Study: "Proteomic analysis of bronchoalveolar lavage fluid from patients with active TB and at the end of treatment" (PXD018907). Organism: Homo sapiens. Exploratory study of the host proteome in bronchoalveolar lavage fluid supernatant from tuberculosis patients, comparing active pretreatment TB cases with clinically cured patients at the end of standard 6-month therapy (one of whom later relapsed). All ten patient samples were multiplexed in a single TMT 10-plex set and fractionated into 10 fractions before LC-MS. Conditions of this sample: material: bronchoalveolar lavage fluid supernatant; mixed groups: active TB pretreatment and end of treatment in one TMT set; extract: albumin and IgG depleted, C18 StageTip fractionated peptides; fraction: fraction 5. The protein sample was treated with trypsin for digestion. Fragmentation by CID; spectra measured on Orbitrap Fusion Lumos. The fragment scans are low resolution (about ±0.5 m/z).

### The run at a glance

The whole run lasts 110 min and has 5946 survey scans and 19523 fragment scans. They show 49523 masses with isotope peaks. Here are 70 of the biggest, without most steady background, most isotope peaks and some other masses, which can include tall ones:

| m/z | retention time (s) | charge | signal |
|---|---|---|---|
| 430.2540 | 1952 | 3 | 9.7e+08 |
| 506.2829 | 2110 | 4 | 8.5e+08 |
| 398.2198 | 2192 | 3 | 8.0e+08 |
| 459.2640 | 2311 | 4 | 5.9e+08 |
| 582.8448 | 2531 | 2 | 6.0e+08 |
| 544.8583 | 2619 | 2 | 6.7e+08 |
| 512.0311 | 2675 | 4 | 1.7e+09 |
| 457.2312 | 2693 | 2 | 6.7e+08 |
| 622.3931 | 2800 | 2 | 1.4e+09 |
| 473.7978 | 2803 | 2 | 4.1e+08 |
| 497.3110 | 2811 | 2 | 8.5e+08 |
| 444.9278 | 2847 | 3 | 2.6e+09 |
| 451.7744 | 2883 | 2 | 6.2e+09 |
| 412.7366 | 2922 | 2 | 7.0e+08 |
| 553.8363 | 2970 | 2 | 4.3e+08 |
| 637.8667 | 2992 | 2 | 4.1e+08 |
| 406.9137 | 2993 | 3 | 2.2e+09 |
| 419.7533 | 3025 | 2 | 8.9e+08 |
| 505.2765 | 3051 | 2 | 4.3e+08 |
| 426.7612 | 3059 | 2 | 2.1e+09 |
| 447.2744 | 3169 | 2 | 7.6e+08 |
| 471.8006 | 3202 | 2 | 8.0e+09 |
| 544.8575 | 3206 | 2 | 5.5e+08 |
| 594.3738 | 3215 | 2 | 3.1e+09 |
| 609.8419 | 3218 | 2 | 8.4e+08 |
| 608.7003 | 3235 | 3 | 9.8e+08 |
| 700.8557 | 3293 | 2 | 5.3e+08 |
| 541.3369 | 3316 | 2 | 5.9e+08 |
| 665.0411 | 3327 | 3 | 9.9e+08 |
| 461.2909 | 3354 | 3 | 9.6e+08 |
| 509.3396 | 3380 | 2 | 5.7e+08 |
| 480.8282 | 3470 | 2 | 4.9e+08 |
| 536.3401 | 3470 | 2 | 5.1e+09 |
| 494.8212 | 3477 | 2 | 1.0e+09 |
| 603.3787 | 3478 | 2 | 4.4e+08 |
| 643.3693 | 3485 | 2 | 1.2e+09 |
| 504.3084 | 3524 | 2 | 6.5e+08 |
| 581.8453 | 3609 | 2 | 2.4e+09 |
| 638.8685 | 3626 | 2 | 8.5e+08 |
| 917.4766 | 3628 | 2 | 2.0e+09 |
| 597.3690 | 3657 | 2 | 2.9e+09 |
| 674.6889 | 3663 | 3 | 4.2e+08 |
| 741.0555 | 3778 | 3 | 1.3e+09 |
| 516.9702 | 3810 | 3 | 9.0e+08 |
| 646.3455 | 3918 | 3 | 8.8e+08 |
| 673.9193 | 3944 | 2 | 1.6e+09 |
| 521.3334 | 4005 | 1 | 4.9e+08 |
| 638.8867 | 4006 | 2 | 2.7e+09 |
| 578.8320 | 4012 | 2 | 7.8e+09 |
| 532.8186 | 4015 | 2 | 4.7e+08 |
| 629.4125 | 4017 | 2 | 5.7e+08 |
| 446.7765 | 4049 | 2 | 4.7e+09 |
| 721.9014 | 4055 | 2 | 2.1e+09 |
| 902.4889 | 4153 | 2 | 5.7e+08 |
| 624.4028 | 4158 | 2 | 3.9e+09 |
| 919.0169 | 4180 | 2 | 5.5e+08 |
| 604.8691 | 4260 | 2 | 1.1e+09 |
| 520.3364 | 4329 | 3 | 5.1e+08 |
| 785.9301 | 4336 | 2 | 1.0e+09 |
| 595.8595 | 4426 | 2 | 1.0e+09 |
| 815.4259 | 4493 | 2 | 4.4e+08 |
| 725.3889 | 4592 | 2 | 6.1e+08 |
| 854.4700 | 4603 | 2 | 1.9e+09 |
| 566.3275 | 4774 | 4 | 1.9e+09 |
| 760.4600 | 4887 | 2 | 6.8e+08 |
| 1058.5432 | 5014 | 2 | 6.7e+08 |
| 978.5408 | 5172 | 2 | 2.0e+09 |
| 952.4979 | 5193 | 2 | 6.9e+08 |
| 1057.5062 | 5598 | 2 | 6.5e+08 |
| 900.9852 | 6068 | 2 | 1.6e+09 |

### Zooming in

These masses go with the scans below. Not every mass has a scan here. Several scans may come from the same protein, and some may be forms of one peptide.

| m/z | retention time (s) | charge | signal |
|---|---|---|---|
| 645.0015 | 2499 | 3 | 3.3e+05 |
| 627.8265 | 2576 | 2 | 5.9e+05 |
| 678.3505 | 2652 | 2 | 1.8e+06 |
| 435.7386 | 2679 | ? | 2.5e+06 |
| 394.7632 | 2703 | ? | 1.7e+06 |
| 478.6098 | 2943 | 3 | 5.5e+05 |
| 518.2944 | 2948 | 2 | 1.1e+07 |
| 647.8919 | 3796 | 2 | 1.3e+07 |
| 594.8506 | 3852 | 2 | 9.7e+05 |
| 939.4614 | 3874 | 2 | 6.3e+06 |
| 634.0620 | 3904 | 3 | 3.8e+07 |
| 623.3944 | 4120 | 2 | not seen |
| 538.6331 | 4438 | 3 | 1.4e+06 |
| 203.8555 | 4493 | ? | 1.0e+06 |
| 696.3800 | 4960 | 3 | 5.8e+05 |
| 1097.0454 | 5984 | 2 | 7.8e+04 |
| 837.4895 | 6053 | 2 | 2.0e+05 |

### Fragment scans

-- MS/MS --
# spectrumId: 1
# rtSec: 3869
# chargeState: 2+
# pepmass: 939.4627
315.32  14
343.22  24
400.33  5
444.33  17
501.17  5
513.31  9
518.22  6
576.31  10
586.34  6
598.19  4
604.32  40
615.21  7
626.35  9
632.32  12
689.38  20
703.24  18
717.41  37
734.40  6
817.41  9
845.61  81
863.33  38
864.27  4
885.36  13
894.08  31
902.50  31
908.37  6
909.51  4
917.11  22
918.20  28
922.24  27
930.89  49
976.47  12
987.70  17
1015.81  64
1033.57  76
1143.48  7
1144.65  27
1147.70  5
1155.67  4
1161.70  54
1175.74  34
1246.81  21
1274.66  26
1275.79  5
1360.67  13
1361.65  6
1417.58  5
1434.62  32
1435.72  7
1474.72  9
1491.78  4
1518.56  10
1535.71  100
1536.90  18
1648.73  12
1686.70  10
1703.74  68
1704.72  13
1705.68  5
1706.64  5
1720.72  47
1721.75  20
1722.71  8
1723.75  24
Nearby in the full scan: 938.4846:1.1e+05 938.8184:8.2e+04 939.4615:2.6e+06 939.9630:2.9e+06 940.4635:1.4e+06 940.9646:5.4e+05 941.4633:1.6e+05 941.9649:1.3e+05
Peaks accounted for: y4 518.22 | y5 632.32 | y6 703.24 | y7 863.33 | y8 976.47 | y9 1033.57 | y10 1161.70 | y11 1274.66 | y12 1434.62 | y13 1535.71 | b1 343.22 | b2 444.33 | b3 604.32 | b4 717.41 | b5 845.61 | b6 902.50 | b7 1015.81 | b8 1175.74 | b9 1246.81 | b10 1360.67 | b11 1474.72 | b13 1703.74 | y4-17 501.17 | y5-17 615.21 | y10-18 1143.48 | y10-17 1144.65 | y12-17 1417.58 | y13-17 1518.56 | b3-18 586.34 | b6-17 885.36 | b13-17 1686.70 | a1 315.32 | a3 576.31 | a4 689.38 | a5 817.41 | a7 987.70 | a8 1147.70 | p-18^2 930.89 | y7 iso1 864.27 | y11 iso1 1275.79 | b10 iso1 1361.65 | y12 iso1 1435.72 | y13 iso1 1536.90 | b13 iso1 1704.72
Peptide: [TMT6plex]-ITC[Carbamidomethyl]IQGLC[Carbamidomethyl]ANNNDR [0.99]
From: Transcobalamin-1 (TCN1, P20061)

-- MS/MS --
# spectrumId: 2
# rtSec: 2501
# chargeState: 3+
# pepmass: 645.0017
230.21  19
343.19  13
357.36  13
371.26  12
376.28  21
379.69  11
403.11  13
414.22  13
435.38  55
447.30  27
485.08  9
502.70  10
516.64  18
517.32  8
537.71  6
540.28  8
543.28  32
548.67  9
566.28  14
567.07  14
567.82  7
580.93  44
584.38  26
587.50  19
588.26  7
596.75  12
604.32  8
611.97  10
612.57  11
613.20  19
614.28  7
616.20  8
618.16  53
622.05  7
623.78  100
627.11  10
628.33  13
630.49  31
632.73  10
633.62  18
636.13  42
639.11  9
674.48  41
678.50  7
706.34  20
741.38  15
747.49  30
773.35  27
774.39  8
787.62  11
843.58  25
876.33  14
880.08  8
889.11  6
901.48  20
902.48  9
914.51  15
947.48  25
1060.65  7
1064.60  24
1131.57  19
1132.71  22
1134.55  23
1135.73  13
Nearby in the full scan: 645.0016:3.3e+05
Peaks accounted for: y5 587.50 | y6 674.48 | y7 773.35 | y8 901.48 | y9 1064.60 | y10^2 596.75 | b3 604.32 | b4 741.38 | b4^2 371.26 | b5^2 435.38 | b7^2 580.93 | b8^2 630.49 | b11^2 787.62 | b13^2 880.08 | y3-17 343.19 | p-18^3 639.11 | y7 iso1 774.39 | y8 iso1 902.48
Peptide: [TMT6plex]-VM[Oxidation]QHQYQVSNLGQR [0.99]
From: Integrin alpha-M (ITGAM, P11215)

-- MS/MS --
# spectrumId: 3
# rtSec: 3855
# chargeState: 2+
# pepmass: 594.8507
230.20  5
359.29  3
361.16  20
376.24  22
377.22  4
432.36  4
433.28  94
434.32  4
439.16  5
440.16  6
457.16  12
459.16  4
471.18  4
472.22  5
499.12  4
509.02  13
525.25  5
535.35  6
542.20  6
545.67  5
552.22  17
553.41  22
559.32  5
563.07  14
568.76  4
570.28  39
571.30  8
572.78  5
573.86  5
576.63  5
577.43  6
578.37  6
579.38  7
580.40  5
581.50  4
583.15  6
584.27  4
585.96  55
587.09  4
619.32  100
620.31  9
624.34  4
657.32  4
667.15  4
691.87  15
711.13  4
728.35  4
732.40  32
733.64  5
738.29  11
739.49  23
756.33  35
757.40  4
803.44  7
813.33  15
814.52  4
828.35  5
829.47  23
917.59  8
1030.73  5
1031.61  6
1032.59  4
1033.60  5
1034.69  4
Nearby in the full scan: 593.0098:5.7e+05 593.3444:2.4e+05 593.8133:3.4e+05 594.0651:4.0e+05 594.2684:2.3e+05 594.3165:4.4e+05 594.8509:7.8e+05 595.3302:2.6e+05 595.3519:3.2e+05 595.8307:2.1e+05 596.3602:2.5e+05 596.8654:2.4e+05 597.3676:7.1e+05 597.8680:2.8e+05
Peaks accounted for: y1 376.24 | y2 433.28 | y3 619.32 | y4 732.40 | y5 803.44 | y6 917.59 | y7^2 509.02 | b5 457.16 | b6 570.28 | b7 756.33 | b8 813.33 | y1-17 359.29 | b5-18 439.16 | b5-17 440.16 | b6-18 552.22 | b7-18 738.29 | a7 728.35 | p-18^2 585.96 | y1 iso1 377.22 | y2 iso1 434.32 | b6 iso1 571.30 | y3 iso1 620.31 | b7 iso1 757.40 | b8 iso1 814.52
Peptide: TAVNALWGK[TMT6plex] [0.99]
From: Hemoglobin subunit delta (HBD, P02042) (or a close relative)

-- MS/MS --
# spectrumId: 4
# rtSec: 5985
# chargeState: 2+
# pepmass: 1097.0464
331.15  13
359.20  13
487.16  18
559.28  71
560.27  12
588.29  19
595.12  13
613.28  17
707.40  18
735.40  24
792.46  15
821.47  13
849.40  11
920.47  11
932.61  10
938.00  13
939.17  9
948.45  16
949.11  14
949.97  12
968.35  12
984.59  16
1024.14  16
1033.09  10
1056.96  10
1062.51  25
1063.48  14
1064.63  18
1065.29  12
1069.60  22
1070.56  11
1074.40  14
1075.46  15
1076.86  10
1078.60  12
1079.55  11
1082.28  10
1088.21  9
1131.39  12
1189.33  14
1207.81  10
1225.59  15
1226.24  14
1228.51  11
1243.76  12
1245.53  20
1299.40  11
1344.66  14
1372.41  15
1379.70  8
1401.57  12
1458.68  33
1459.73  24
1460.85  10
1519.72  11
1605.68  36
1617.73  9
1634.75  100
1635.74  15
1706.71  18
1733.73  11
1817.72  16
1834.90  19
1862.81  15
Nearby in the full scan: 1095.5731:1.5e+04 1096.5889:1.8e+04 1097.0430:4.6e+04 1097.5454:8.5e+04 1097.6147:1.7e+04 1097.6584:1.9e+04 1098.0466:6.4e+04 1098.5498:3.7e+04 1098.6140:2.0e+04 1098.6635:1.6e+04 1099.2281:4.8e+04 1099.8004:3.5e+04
Peaks accounted for: y5 559.28 | y7 821.47 | y8 968.35 | y9 1131.39 | y10 1245.53 | y11 1344.66 | y12 1401.57 | y13 1458.68 | y14 1605.68 | y15 1706.71 | y16 1834.90 | b1 359.20 | b2 487.16 | b3 588.29 | b4 735.40 | b5 792.46 | b6 849.40 | b7 948.45 | b8 1062.51 | b9 1225.59 | b11 1519.72 | b12 1634.75 | b13 1733.73 | b14 1862.81 | y10-17 1228.51 | b12-17 1617.73 | a4 707.40 | a7 920.47 | y3 or a1 331.15 | p-18^2 1088.21 | b8 iso1 1063.48 | y13 iso1 1459.73 | b12 iso1 1635.74
Peptide: [TMT6plex]-EQTFGGVNYFFDVEVGR [0.99]
From: Cystatin-S (CST4, P01036)

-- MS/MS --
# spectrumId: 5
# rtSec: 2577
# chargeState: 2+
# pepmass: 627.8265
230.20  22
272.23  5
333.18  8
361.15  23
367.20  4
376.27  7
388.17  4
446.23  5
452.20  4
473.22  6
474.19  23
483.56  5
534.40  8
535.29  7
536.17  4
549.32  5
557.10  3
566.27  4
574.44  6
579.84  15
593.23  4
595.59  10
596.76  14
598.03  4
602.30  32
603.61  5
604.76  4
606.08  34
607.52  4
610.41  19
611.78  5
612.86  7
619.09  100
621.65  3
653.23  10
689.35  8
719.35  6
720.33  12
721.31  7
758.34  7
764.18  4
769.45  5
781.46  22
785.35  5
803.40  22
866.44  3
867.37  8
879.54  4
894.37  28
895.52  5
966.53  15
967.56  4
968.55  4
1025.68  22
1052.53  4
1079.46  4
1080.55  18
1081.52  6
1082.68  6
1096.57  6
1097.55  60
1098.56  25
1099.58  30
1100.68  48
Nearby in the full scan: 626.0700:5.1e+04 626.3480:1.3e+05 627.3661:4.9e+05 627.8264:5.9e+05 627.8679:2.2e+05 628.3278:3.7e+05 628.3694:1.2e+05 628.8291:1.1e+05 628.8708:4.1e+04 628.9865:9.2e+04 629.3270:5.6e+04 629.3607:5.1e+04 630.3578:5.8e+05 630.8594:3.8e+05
Peaks accounted for: y3 452.20 | y4 566.27 | y5 653.23 | y6 781.46 | y7 894.37 | b1 361.15 | b2 474.19 | b3 602.30 | b4 689.35 | b5 803.40 | b6 966.53 | b7 1080.55 | b5-18 785.35 | a1 333.18 | a2 446.23 | a3 574.44 | a7 1052.53 | p-18^2 619.09 | y7 iso1 895.52 | b6 iso1 967.56 | b7 iso1 1081.52
Peptide: [TMT6plex]-MIQSNYNR [0.99]
From: Transcobalamin-1 (TCN1, P20061)

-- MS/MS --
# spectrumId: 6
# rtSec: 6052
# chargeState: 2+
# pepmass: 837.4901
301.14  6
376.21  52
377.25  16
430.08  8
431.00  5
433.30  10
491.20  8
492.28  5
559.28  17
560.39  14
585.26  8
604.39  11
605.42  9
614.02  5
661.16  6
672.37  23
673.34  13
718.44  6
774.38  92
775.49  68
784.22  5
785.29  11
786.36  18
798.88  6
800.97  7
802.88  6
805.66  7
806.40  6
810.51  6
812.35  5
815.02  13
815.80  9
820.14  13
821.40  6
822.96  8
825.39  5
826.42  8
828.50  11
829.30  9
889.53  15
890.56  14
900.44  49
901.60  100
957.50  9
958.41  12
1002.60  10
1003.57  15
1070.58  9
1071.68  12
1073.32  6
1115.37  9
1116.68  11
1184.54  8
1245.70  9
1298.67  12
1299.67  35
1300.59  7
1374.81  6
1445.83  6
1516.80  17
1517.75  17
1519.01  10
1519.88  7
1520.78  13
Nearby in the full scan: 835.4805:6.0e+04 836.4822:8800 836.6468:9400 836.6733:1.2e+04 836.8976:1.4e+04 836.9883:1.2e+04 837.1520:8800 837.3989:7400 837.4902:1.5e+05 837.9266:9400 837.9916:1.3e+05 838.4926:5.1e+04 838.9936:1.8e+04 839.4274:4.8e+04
Peaks accounted for: y1 376.21 | y2 491.20 | y3 604.39 | y5 774.38 | y6 889.53 | y7 1002.60 | b1 301.14 | b2 430.08 | b3 559.28 | b4 672.37 | b5 785.29 | b6 900.44 | b7 957.50 | b8 1070.58 | b10 1298.67 | y9-18^2 614.02 | p-18^2 828.50 | y1 iso1 377.25 | b4 iso1 673.34
Peptide: [TMT6plex]-AEELLDGILDK[TMT6plex] [0.99]
From: N-acetylneuraminate lyase (NPL, Q9BXD5)

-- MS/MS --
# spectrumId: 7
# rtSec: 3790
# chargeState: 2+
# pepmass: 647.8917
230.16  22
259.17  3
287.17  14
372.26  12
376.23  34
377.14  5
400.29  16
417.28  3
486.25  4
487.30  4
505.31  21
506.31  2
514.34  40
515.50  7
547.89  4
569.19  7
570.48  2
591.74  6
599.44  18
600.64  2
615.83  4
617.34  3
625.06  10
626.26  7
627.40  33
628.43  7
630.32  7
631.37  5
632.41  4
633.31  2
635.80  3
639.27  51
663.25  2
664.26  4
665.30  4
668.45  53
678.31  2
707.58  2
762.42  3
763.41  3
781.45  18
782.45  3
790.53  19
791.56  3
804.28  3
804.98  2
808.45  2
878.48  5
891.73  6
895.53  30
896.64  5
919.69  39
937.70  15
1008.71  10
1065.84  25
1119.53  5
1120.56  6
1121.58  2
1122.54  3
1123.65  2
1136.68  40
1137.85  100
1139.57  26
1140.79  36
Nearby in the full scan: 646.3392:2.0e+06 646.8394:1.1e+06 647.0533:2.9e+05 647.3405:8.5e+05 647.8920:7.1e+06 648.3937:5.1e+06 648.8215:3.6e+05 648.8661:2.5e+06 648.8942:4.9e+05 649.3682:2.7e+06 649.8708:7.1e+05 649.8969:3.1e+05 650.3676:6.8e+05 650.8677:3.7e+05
Peaks accounted for: y1 376.23 | y2 505.31 | y3 668.45 | y4 781.45 | y5 895.53 | y6 1008.71 | b1 287.17 | b2 400.29 | b3 514.34 | b4 627.40 | b5 790.53 | b6 919.69 | y2-18 487.30 | y5-17 878.48 | a1 259.17 | a2 372.26 | a3 486.25 | a4 599.44 | p-18^2 639.27 | y1 iso1 377.14 | y2 iso1 506.31 | b3 iso1 515.50 | b4 iso1 628.43 | y4 iso1 782.45 | b5 iso1 791.56 | y5 iso1 896.64
Peptide: [TMT6plex]-GLNIYEK[TMT6plex] [0.99]
From: Ezrin (EZR, P15311)

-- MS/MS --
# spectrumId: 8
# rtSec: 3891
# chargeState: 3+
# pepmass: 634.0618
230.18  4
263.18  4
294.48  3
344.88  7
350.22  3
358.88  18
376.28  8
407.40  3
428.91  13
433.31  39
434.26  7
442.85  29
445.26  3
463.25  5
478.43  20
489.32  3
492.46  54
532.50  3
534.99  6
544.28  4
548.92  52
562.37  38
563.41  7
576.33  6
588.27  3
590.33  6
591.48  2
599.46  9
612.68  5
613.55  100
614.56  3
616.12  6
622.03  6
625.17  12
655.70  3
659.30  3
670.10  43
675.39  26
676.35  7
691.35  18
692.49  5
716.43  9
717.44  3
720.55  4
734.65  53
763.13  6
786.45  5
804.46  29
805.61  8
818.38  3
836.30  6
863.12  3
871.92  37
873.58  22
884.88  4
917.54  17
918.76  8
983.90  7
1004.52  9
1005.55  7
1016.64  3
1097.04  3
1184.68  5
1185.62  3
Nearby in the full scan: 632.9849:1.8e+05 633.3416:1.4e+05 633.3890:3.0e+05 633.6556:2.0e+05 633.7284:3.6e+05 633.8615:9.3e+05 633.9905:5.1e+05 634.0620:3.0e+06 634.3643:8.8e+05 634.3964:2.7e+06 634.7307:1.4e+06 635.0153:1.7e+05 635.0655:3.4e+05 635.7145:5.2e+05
Peaks accounted for: y1 376.28 | y2 433.31 | y3 562.37 | y4 675.39 | y5 804.46 | y6 917.54 | y7 1016.64 | y9 1184.68 | b2 716.43 | b2^2 358.88 | b3^2 407.40 | b4^2 442.85 | b5^2 492.46 | b6^2 548.92 | b7^2 613.55 | b8^2 670.10 | b9^2 734.65 | b10^2 763.13 | y5-18 786.45 | y2 iso1 434.26 | y3 iso1 563.41 | y4 iso1 676.35 | b2 iso1 717.44 | y5 iso1 805.61 | y9 iso1 1185.62
Peptide: [TMT6plex]-K[TMT6plex]EPAVLELEGK[TMT6plex] [0.99]
From: Adenylyl cyclase-associated protein 1 (CAP1, Q01518)

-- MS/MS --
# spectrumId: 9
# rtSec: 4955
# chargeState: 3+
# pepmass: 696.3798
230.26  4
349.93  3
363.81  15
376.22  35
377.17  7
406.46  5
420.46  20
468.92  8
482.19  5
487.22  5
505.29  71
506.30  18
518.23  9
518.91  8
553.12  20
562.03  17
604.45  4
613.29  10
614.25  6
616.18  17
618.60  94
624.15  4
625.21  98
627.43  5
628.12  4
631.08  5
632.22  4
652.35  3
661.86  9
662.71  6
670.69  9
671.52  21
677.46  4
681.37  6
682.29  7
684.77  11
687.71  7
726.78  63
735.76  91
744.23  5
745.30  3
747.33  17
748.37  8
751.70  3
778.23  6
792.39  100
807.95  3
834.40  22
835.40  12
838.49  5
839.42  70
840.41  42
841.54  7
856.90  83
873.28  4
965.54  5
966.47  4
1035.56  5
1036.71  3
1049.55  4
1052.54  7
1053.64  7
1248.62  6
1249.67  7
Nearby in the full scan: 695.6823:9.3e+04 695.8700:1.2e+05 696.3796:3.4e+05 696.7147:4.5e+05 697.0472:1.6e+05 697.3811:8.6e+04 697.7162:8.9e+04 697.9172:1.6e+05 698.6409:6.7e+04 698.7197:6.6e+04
Peaks accounted for: y1 376.22 | y2 505.29 | y4 747.33 | y5 834.40 | y6 965.54 | y7 1052.54 | y9 1248.62 | y9^2 625.21 | y10^2 681.37 | b2 482.19 | b3 613.29 | b4^2 363.81 | b5 839.42 | b5^2 420.46 | b6^2 468.92 | b7 1035.56 | b8^2 562.03 | b9^2 627.43 | b10^2 670.69 | b11^2 735.76 | b12^2 792.39 | b13^2 856.90 | y2-18 487.22 | b10-18^2 661.86 | b9-18^2 or y3 618.60 | y1 iso1 377.17 | y2 iso1 506.30 | y4 iso1 748.37 | y5 iso1 835.40 | b5 iso1 840.41 | y6 iso1 966.47 | b7 iso1 1036.71
Peptide: [TMT6plex]-DHMLIPVSMSELEK[TMT6plex] [0.99]
From: N(G),N(G)-dimethylarginine dimethylaminohydrolase 1 (DDAH1, O94760)

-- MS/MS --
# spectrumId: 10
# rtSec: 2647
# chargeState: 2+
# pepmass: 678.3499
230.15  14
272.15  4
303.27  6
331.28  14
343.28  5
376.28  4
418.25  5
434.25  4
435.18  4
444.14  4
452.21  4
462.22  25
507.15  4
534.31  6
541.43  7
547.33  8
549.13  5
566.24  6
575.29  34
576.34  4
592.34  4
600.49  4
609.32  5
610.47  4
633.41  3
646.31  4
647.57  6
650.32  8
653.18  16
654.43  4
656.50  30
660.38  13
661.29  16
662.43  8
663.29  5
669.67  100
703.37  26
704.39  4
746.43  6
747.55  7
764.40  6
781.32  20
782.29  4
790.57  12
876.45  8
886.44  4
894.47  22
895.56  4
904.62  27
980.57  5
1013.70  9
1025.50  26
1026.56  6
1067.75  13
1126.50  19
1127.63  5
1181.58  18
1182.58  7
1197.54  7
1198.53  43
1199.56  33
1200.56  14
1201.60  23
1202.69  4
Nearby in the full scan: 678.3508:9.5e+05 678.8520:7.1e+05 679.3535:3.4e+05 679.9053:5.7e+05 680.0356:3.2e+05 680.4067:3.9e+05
Compared with scan 5, the neutral mass is about 101.05 Da heavier. Recurring here: scan 5's y3, y4, y5, y6 and y7. Moved by the same mass: that scan's b1 to 462.22 (b2 here), b2 to 575.29 (b3 here), b3 to 703.37 (b4 here), b4 to 790.57 (b5 here), b5 to 904.62 (b6 here).
Peaks accounted for: y3 452.21 | y4 566.24 | y5 653.18 | y6 781.32 | y7 894.47 | y8 1025.50 | b1 331.28 | b2 462.22 | b3 575.29 | b4 703.37 | b5 790.57 | b6 904.62 | b8 1181.58 | y2-17 272.15 | y3-17 435.18 | y6-17 764.40 | b6-18 886.44 | a1 303.27 | a3 547.33 | y7-18 or a6 876.45 | p-18^2 669.67 | b3 iso1 576.34 | b4 iso1 704.39 | y6 iso1 782.29 | y7 iso1 895.56 | y8 iso1 1026.56 | b8 iso1 1182.58
Peptide: [TMT6plex]-TMIQSNYNR [0.99]
From: Transcobalamin-1 (TCN1, P20061)

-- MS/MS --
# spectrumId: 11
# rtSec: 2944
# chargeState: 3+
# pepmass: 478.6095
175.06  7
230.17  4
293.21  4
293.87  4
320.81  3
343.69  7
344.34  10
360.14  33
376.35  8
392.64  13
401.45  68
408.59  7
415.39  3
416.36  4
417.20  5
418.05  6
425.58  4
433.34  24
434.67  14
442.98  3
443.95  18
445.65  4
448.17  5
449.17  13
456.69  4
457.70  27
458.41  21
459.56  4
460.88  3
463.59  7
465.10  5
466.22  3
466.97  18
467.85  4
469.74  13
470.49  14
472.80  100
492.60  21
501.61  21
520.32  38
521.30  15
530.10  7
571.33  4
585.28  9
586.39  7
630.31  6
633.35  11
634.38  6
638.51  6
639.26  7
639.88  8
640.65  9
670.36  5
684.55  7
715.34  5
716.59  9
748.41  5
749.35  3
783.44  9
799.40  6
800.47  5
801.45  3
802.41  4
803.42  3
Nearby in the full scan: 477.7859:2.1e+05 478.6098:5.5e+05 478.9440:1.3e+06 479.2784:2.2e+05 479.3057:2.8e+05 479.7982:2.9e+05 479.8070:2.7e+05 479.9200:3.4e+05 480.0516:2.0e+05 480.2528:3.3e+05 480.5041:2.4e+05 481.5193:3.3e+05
Peaks accounted for: y1 376.35 | y2 433.34 | y3 520.32 | y4 633.35 | y5 748.41 | b2 448.17 | b3 585.28 | b4^2 343.69 | b5^2 401.45 | b6^2 457.70 | b7^2 501.61 | b5-18 783.44 | p-18^3 472.80 | y3 iso1 521.30 | y5 iso1 749.35
Peptide: [TMT6plex]-FAHTDLSGK[TMT6plex] [0.99]
From: Serum amyloid P-component (APCS, P02743)

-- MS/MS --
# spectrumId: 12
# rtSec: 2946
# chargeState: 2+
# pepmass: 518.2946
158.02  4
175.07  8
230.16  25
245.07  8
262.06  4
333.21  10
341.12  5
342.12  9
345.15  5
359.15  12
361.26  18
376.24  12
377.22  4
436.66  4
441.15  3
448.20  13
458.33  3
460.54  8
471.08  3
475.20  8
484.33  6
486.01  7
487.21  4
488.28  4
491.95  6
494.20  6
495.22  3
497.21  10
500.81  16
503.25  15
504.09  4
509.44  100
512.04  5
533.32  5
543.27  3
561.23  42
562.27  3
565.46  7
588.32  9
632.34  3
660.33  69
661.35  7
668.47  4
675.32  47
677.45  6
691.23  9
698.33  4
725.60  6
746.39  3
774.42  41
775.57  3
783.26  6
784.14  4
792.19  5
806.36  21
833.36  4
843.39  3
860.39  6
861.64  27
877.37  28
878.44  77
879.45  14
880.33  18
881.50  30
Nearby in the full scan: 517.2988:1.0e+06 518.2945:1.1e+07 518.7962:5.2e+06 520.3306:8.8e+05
Peaks accounted for: y1 175.07 | y2 262.06 | y3 376.24 | y4 475.20 | y5 588.32 | y6 675.32 | b1 361.26 | b2 448.20 | b3 561.23 | b4 660.33 | b5 774.42 | y1-17 158.02 | y2-17 245.07 | y3-17 359.15 | b3-18 543.27 | b6-18 843.39 | a1 333.21 | a3 533.32 | a4 632.34 | a5 746.39 | p-18^2 509.44 | y3 iso1 377.22 | b3 iso1 562.27 | b4 iso1 661.35 | b5 iso1 775.57
Peptide: [TMT6plex]-MSLVNSR [0.99]
From: Cystatin-S (CST4, P01036) (or a close relative)

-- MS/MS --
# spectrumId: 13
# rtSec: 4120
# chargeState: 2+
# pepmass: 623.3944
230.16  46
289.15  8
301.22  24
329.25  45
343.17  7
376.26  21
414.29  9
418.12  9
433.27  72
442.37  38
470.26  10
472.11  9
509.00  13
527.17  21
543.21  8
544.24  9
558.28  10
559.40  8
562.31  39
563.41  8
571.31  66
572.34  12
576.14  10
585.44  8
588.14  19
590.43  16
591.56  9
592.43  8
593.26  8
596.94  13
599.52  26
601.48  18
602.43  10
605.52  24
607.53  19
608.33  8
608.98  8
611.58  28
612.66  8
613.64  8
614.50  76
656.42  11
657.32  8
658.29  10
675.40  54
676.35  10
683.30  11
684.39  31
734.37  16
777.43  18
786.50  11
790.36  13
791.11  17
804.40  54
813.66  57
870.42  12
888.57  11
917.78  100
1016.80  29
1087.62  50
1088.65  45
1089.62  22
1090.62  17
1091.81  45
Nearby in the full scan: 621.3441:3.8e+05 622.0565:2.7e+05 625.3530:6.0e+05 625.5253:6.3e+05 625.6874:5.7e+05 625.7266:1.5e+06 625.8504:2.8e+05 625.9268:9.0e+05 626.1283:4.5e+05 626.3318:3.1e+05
Compared with scan 8, the neutral mass is about 654.39 Da lighter. Recurring here: that scan's y1, y2, y3, y4 and y5.
Peaks accounted for: y1 376.26 | y2 433.27 | y3 562.31 | y4 675.40 | y5 804.40 | b1 329.25 | b2 442.37 | b3 571.31 | b4 684.39 | b6 870.42 | a1 301.22 | a2 414.29 | a4 656.42 | p-18^2 614.50 | y3 iso1 563.41 | b3 iso1 572.34 | y4 iso1 676.35
Peptide: [TMT6plex]-VLELEGK[TMT6plex] [0.99]
From: Adenylyl cyclase-associated protein 1 (CAP1, Q01518) (or a close relative)

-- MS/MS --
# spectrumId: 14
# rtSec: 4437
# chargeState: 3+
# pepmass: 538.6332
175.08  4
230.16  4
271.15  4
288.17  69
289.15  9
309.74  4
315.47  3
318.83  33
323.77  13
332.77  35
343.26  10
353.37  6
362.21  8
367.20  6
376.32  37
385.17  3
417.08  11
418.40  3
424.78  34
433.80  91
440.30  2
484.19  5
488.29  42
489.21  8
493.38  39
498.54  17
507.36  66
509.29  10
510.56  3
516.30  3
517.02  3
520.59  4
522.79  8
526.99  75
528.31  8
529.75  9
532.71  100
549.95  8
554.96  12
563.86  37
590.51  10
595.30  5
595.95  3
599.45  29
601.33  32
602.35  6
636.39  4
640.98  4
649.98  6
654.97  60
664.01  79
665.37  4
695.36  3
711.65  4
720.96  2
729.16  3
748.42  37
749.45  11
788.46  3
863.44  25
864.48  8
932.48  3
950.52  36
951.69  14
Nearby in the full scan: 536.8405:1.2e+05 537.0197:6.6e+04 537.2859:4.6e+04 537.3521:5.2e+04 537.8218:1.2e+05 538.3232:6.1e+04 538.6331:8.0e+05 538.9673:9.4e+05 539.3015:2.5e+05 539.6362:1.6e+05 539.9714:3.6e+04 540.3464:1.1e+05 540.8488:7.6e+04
Peaks accounted for: y1 175.08 | y2 288.17 | y3 417.08 | y4 488.29 | y5 601.33 | y6 748.42 | y7 863.44 | y8 950.52 | b1 343.26 | b2 440.30 | b4^2 332.77 | b5^2 376.32 | b6^2 433.80 | b7^2 507.36 | b8^2 563.86 | b9^2 599.45 | b10^2 664.01 | y2-17 271.15 | y8-18 932.48 | b3-18 509.29 | b4-18^2 323.77 | b8-18^2 554.96 | b9-18^2 590.51 | b10-18^2 654.97 | y11^3 or b6-18^2 424.78 | p-18^3 532.71 | y4 iso1 489.21 | y5 iso1 602.35 | y6 iso1 749.45 | y7 iso1 864.48 | y8 iso1 951.69
Peptide: [TMT6plex]-LPSHSDFLAELR [0.99]
From: Integrin alpha-M (ITGAM, P11215)

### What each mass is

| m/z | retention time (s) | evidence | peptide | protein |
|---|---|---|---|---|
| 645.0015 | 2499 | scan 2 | [TMT6plex]-VM[Oxidation]QHQYQVSNLGQR | ITGAM |
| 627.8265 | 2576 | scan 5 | [TMT6plex]-MIQSNYNR | TCN1 |
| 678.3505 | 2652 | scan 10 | [TMT6plex]-TMIQSNYNR | TCN1 |
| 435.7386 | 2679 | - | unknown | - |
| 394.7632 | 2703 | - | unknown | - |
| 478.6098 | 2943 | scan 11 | [TMT6plex]-FAHTDLSGK[TMT6plex] | APCS |
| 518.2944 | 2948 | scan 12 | [TMT6plex]-MSLVNSR | CST4 (or a close relative) |
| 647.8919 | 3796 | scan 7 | [TMT6plex]-GLNIYEK[TMT6plex] | EZR |
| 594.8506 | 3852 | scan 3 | TAVNALWGK[TMT6plex] | HBD (or a close relative) |
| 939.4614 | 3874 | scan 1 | [TMT6plex]-ITC[Carbamidomethyl]IQGLC[Carbamidomethyl]ANNNDR | TCN1 |
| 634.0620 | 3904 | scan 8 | [TMT6plex]-K[TMT6plex]EPAVLELEGK[TMT6plex] | CAP1 |
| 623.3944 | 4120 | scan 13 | [TMT6plex]-VLELEGK[TMT6plex] | CAP1 (or a close relative) |
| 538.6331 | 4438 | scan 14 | [TMT6plex]-LPSHSDFLAELR | ITGAM |
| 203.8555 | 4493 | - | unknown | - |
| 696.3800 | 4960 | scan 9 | [TMT6plex]-DHMLIPVSMSELEK[TMT6plex] | DDAH1 |
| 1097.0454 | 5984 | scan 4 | [TMT6plex]-EQTFGGVNYFFDVEVGR | CST4 |
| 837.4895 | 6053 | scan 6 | [TMT6plex]-AEELLDGILDK[TMT6plex] | NPL |

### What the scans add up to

- Scans 1, 5 and 10: 3 peptides of Transcobalamin-1 (TCN1, P20061). These scans cover residues 42-50 and 386-399 of its 433 residues.
- Scans 2 and 14: 2 peptides of Integrin alpha-M (ITGAM, P11215). These scans cover residues 950-963 and 1004-1015 of its 1152 residues.
- Scans 4 and 12: 2 peptides of Cystatin-S (CST4, P01036). These scans cover residues 75-91 and 131-137 of its 141 residues. 1 of the peptides could also come from a close relative.
- Scans 8 and 13: 2 peptides of Adenylyl cyclase-associated protein 1 (CAP1, Q01518). These scans cover residues 317-327 of its 475 residues. 1 of the peptides could also come from a close relative.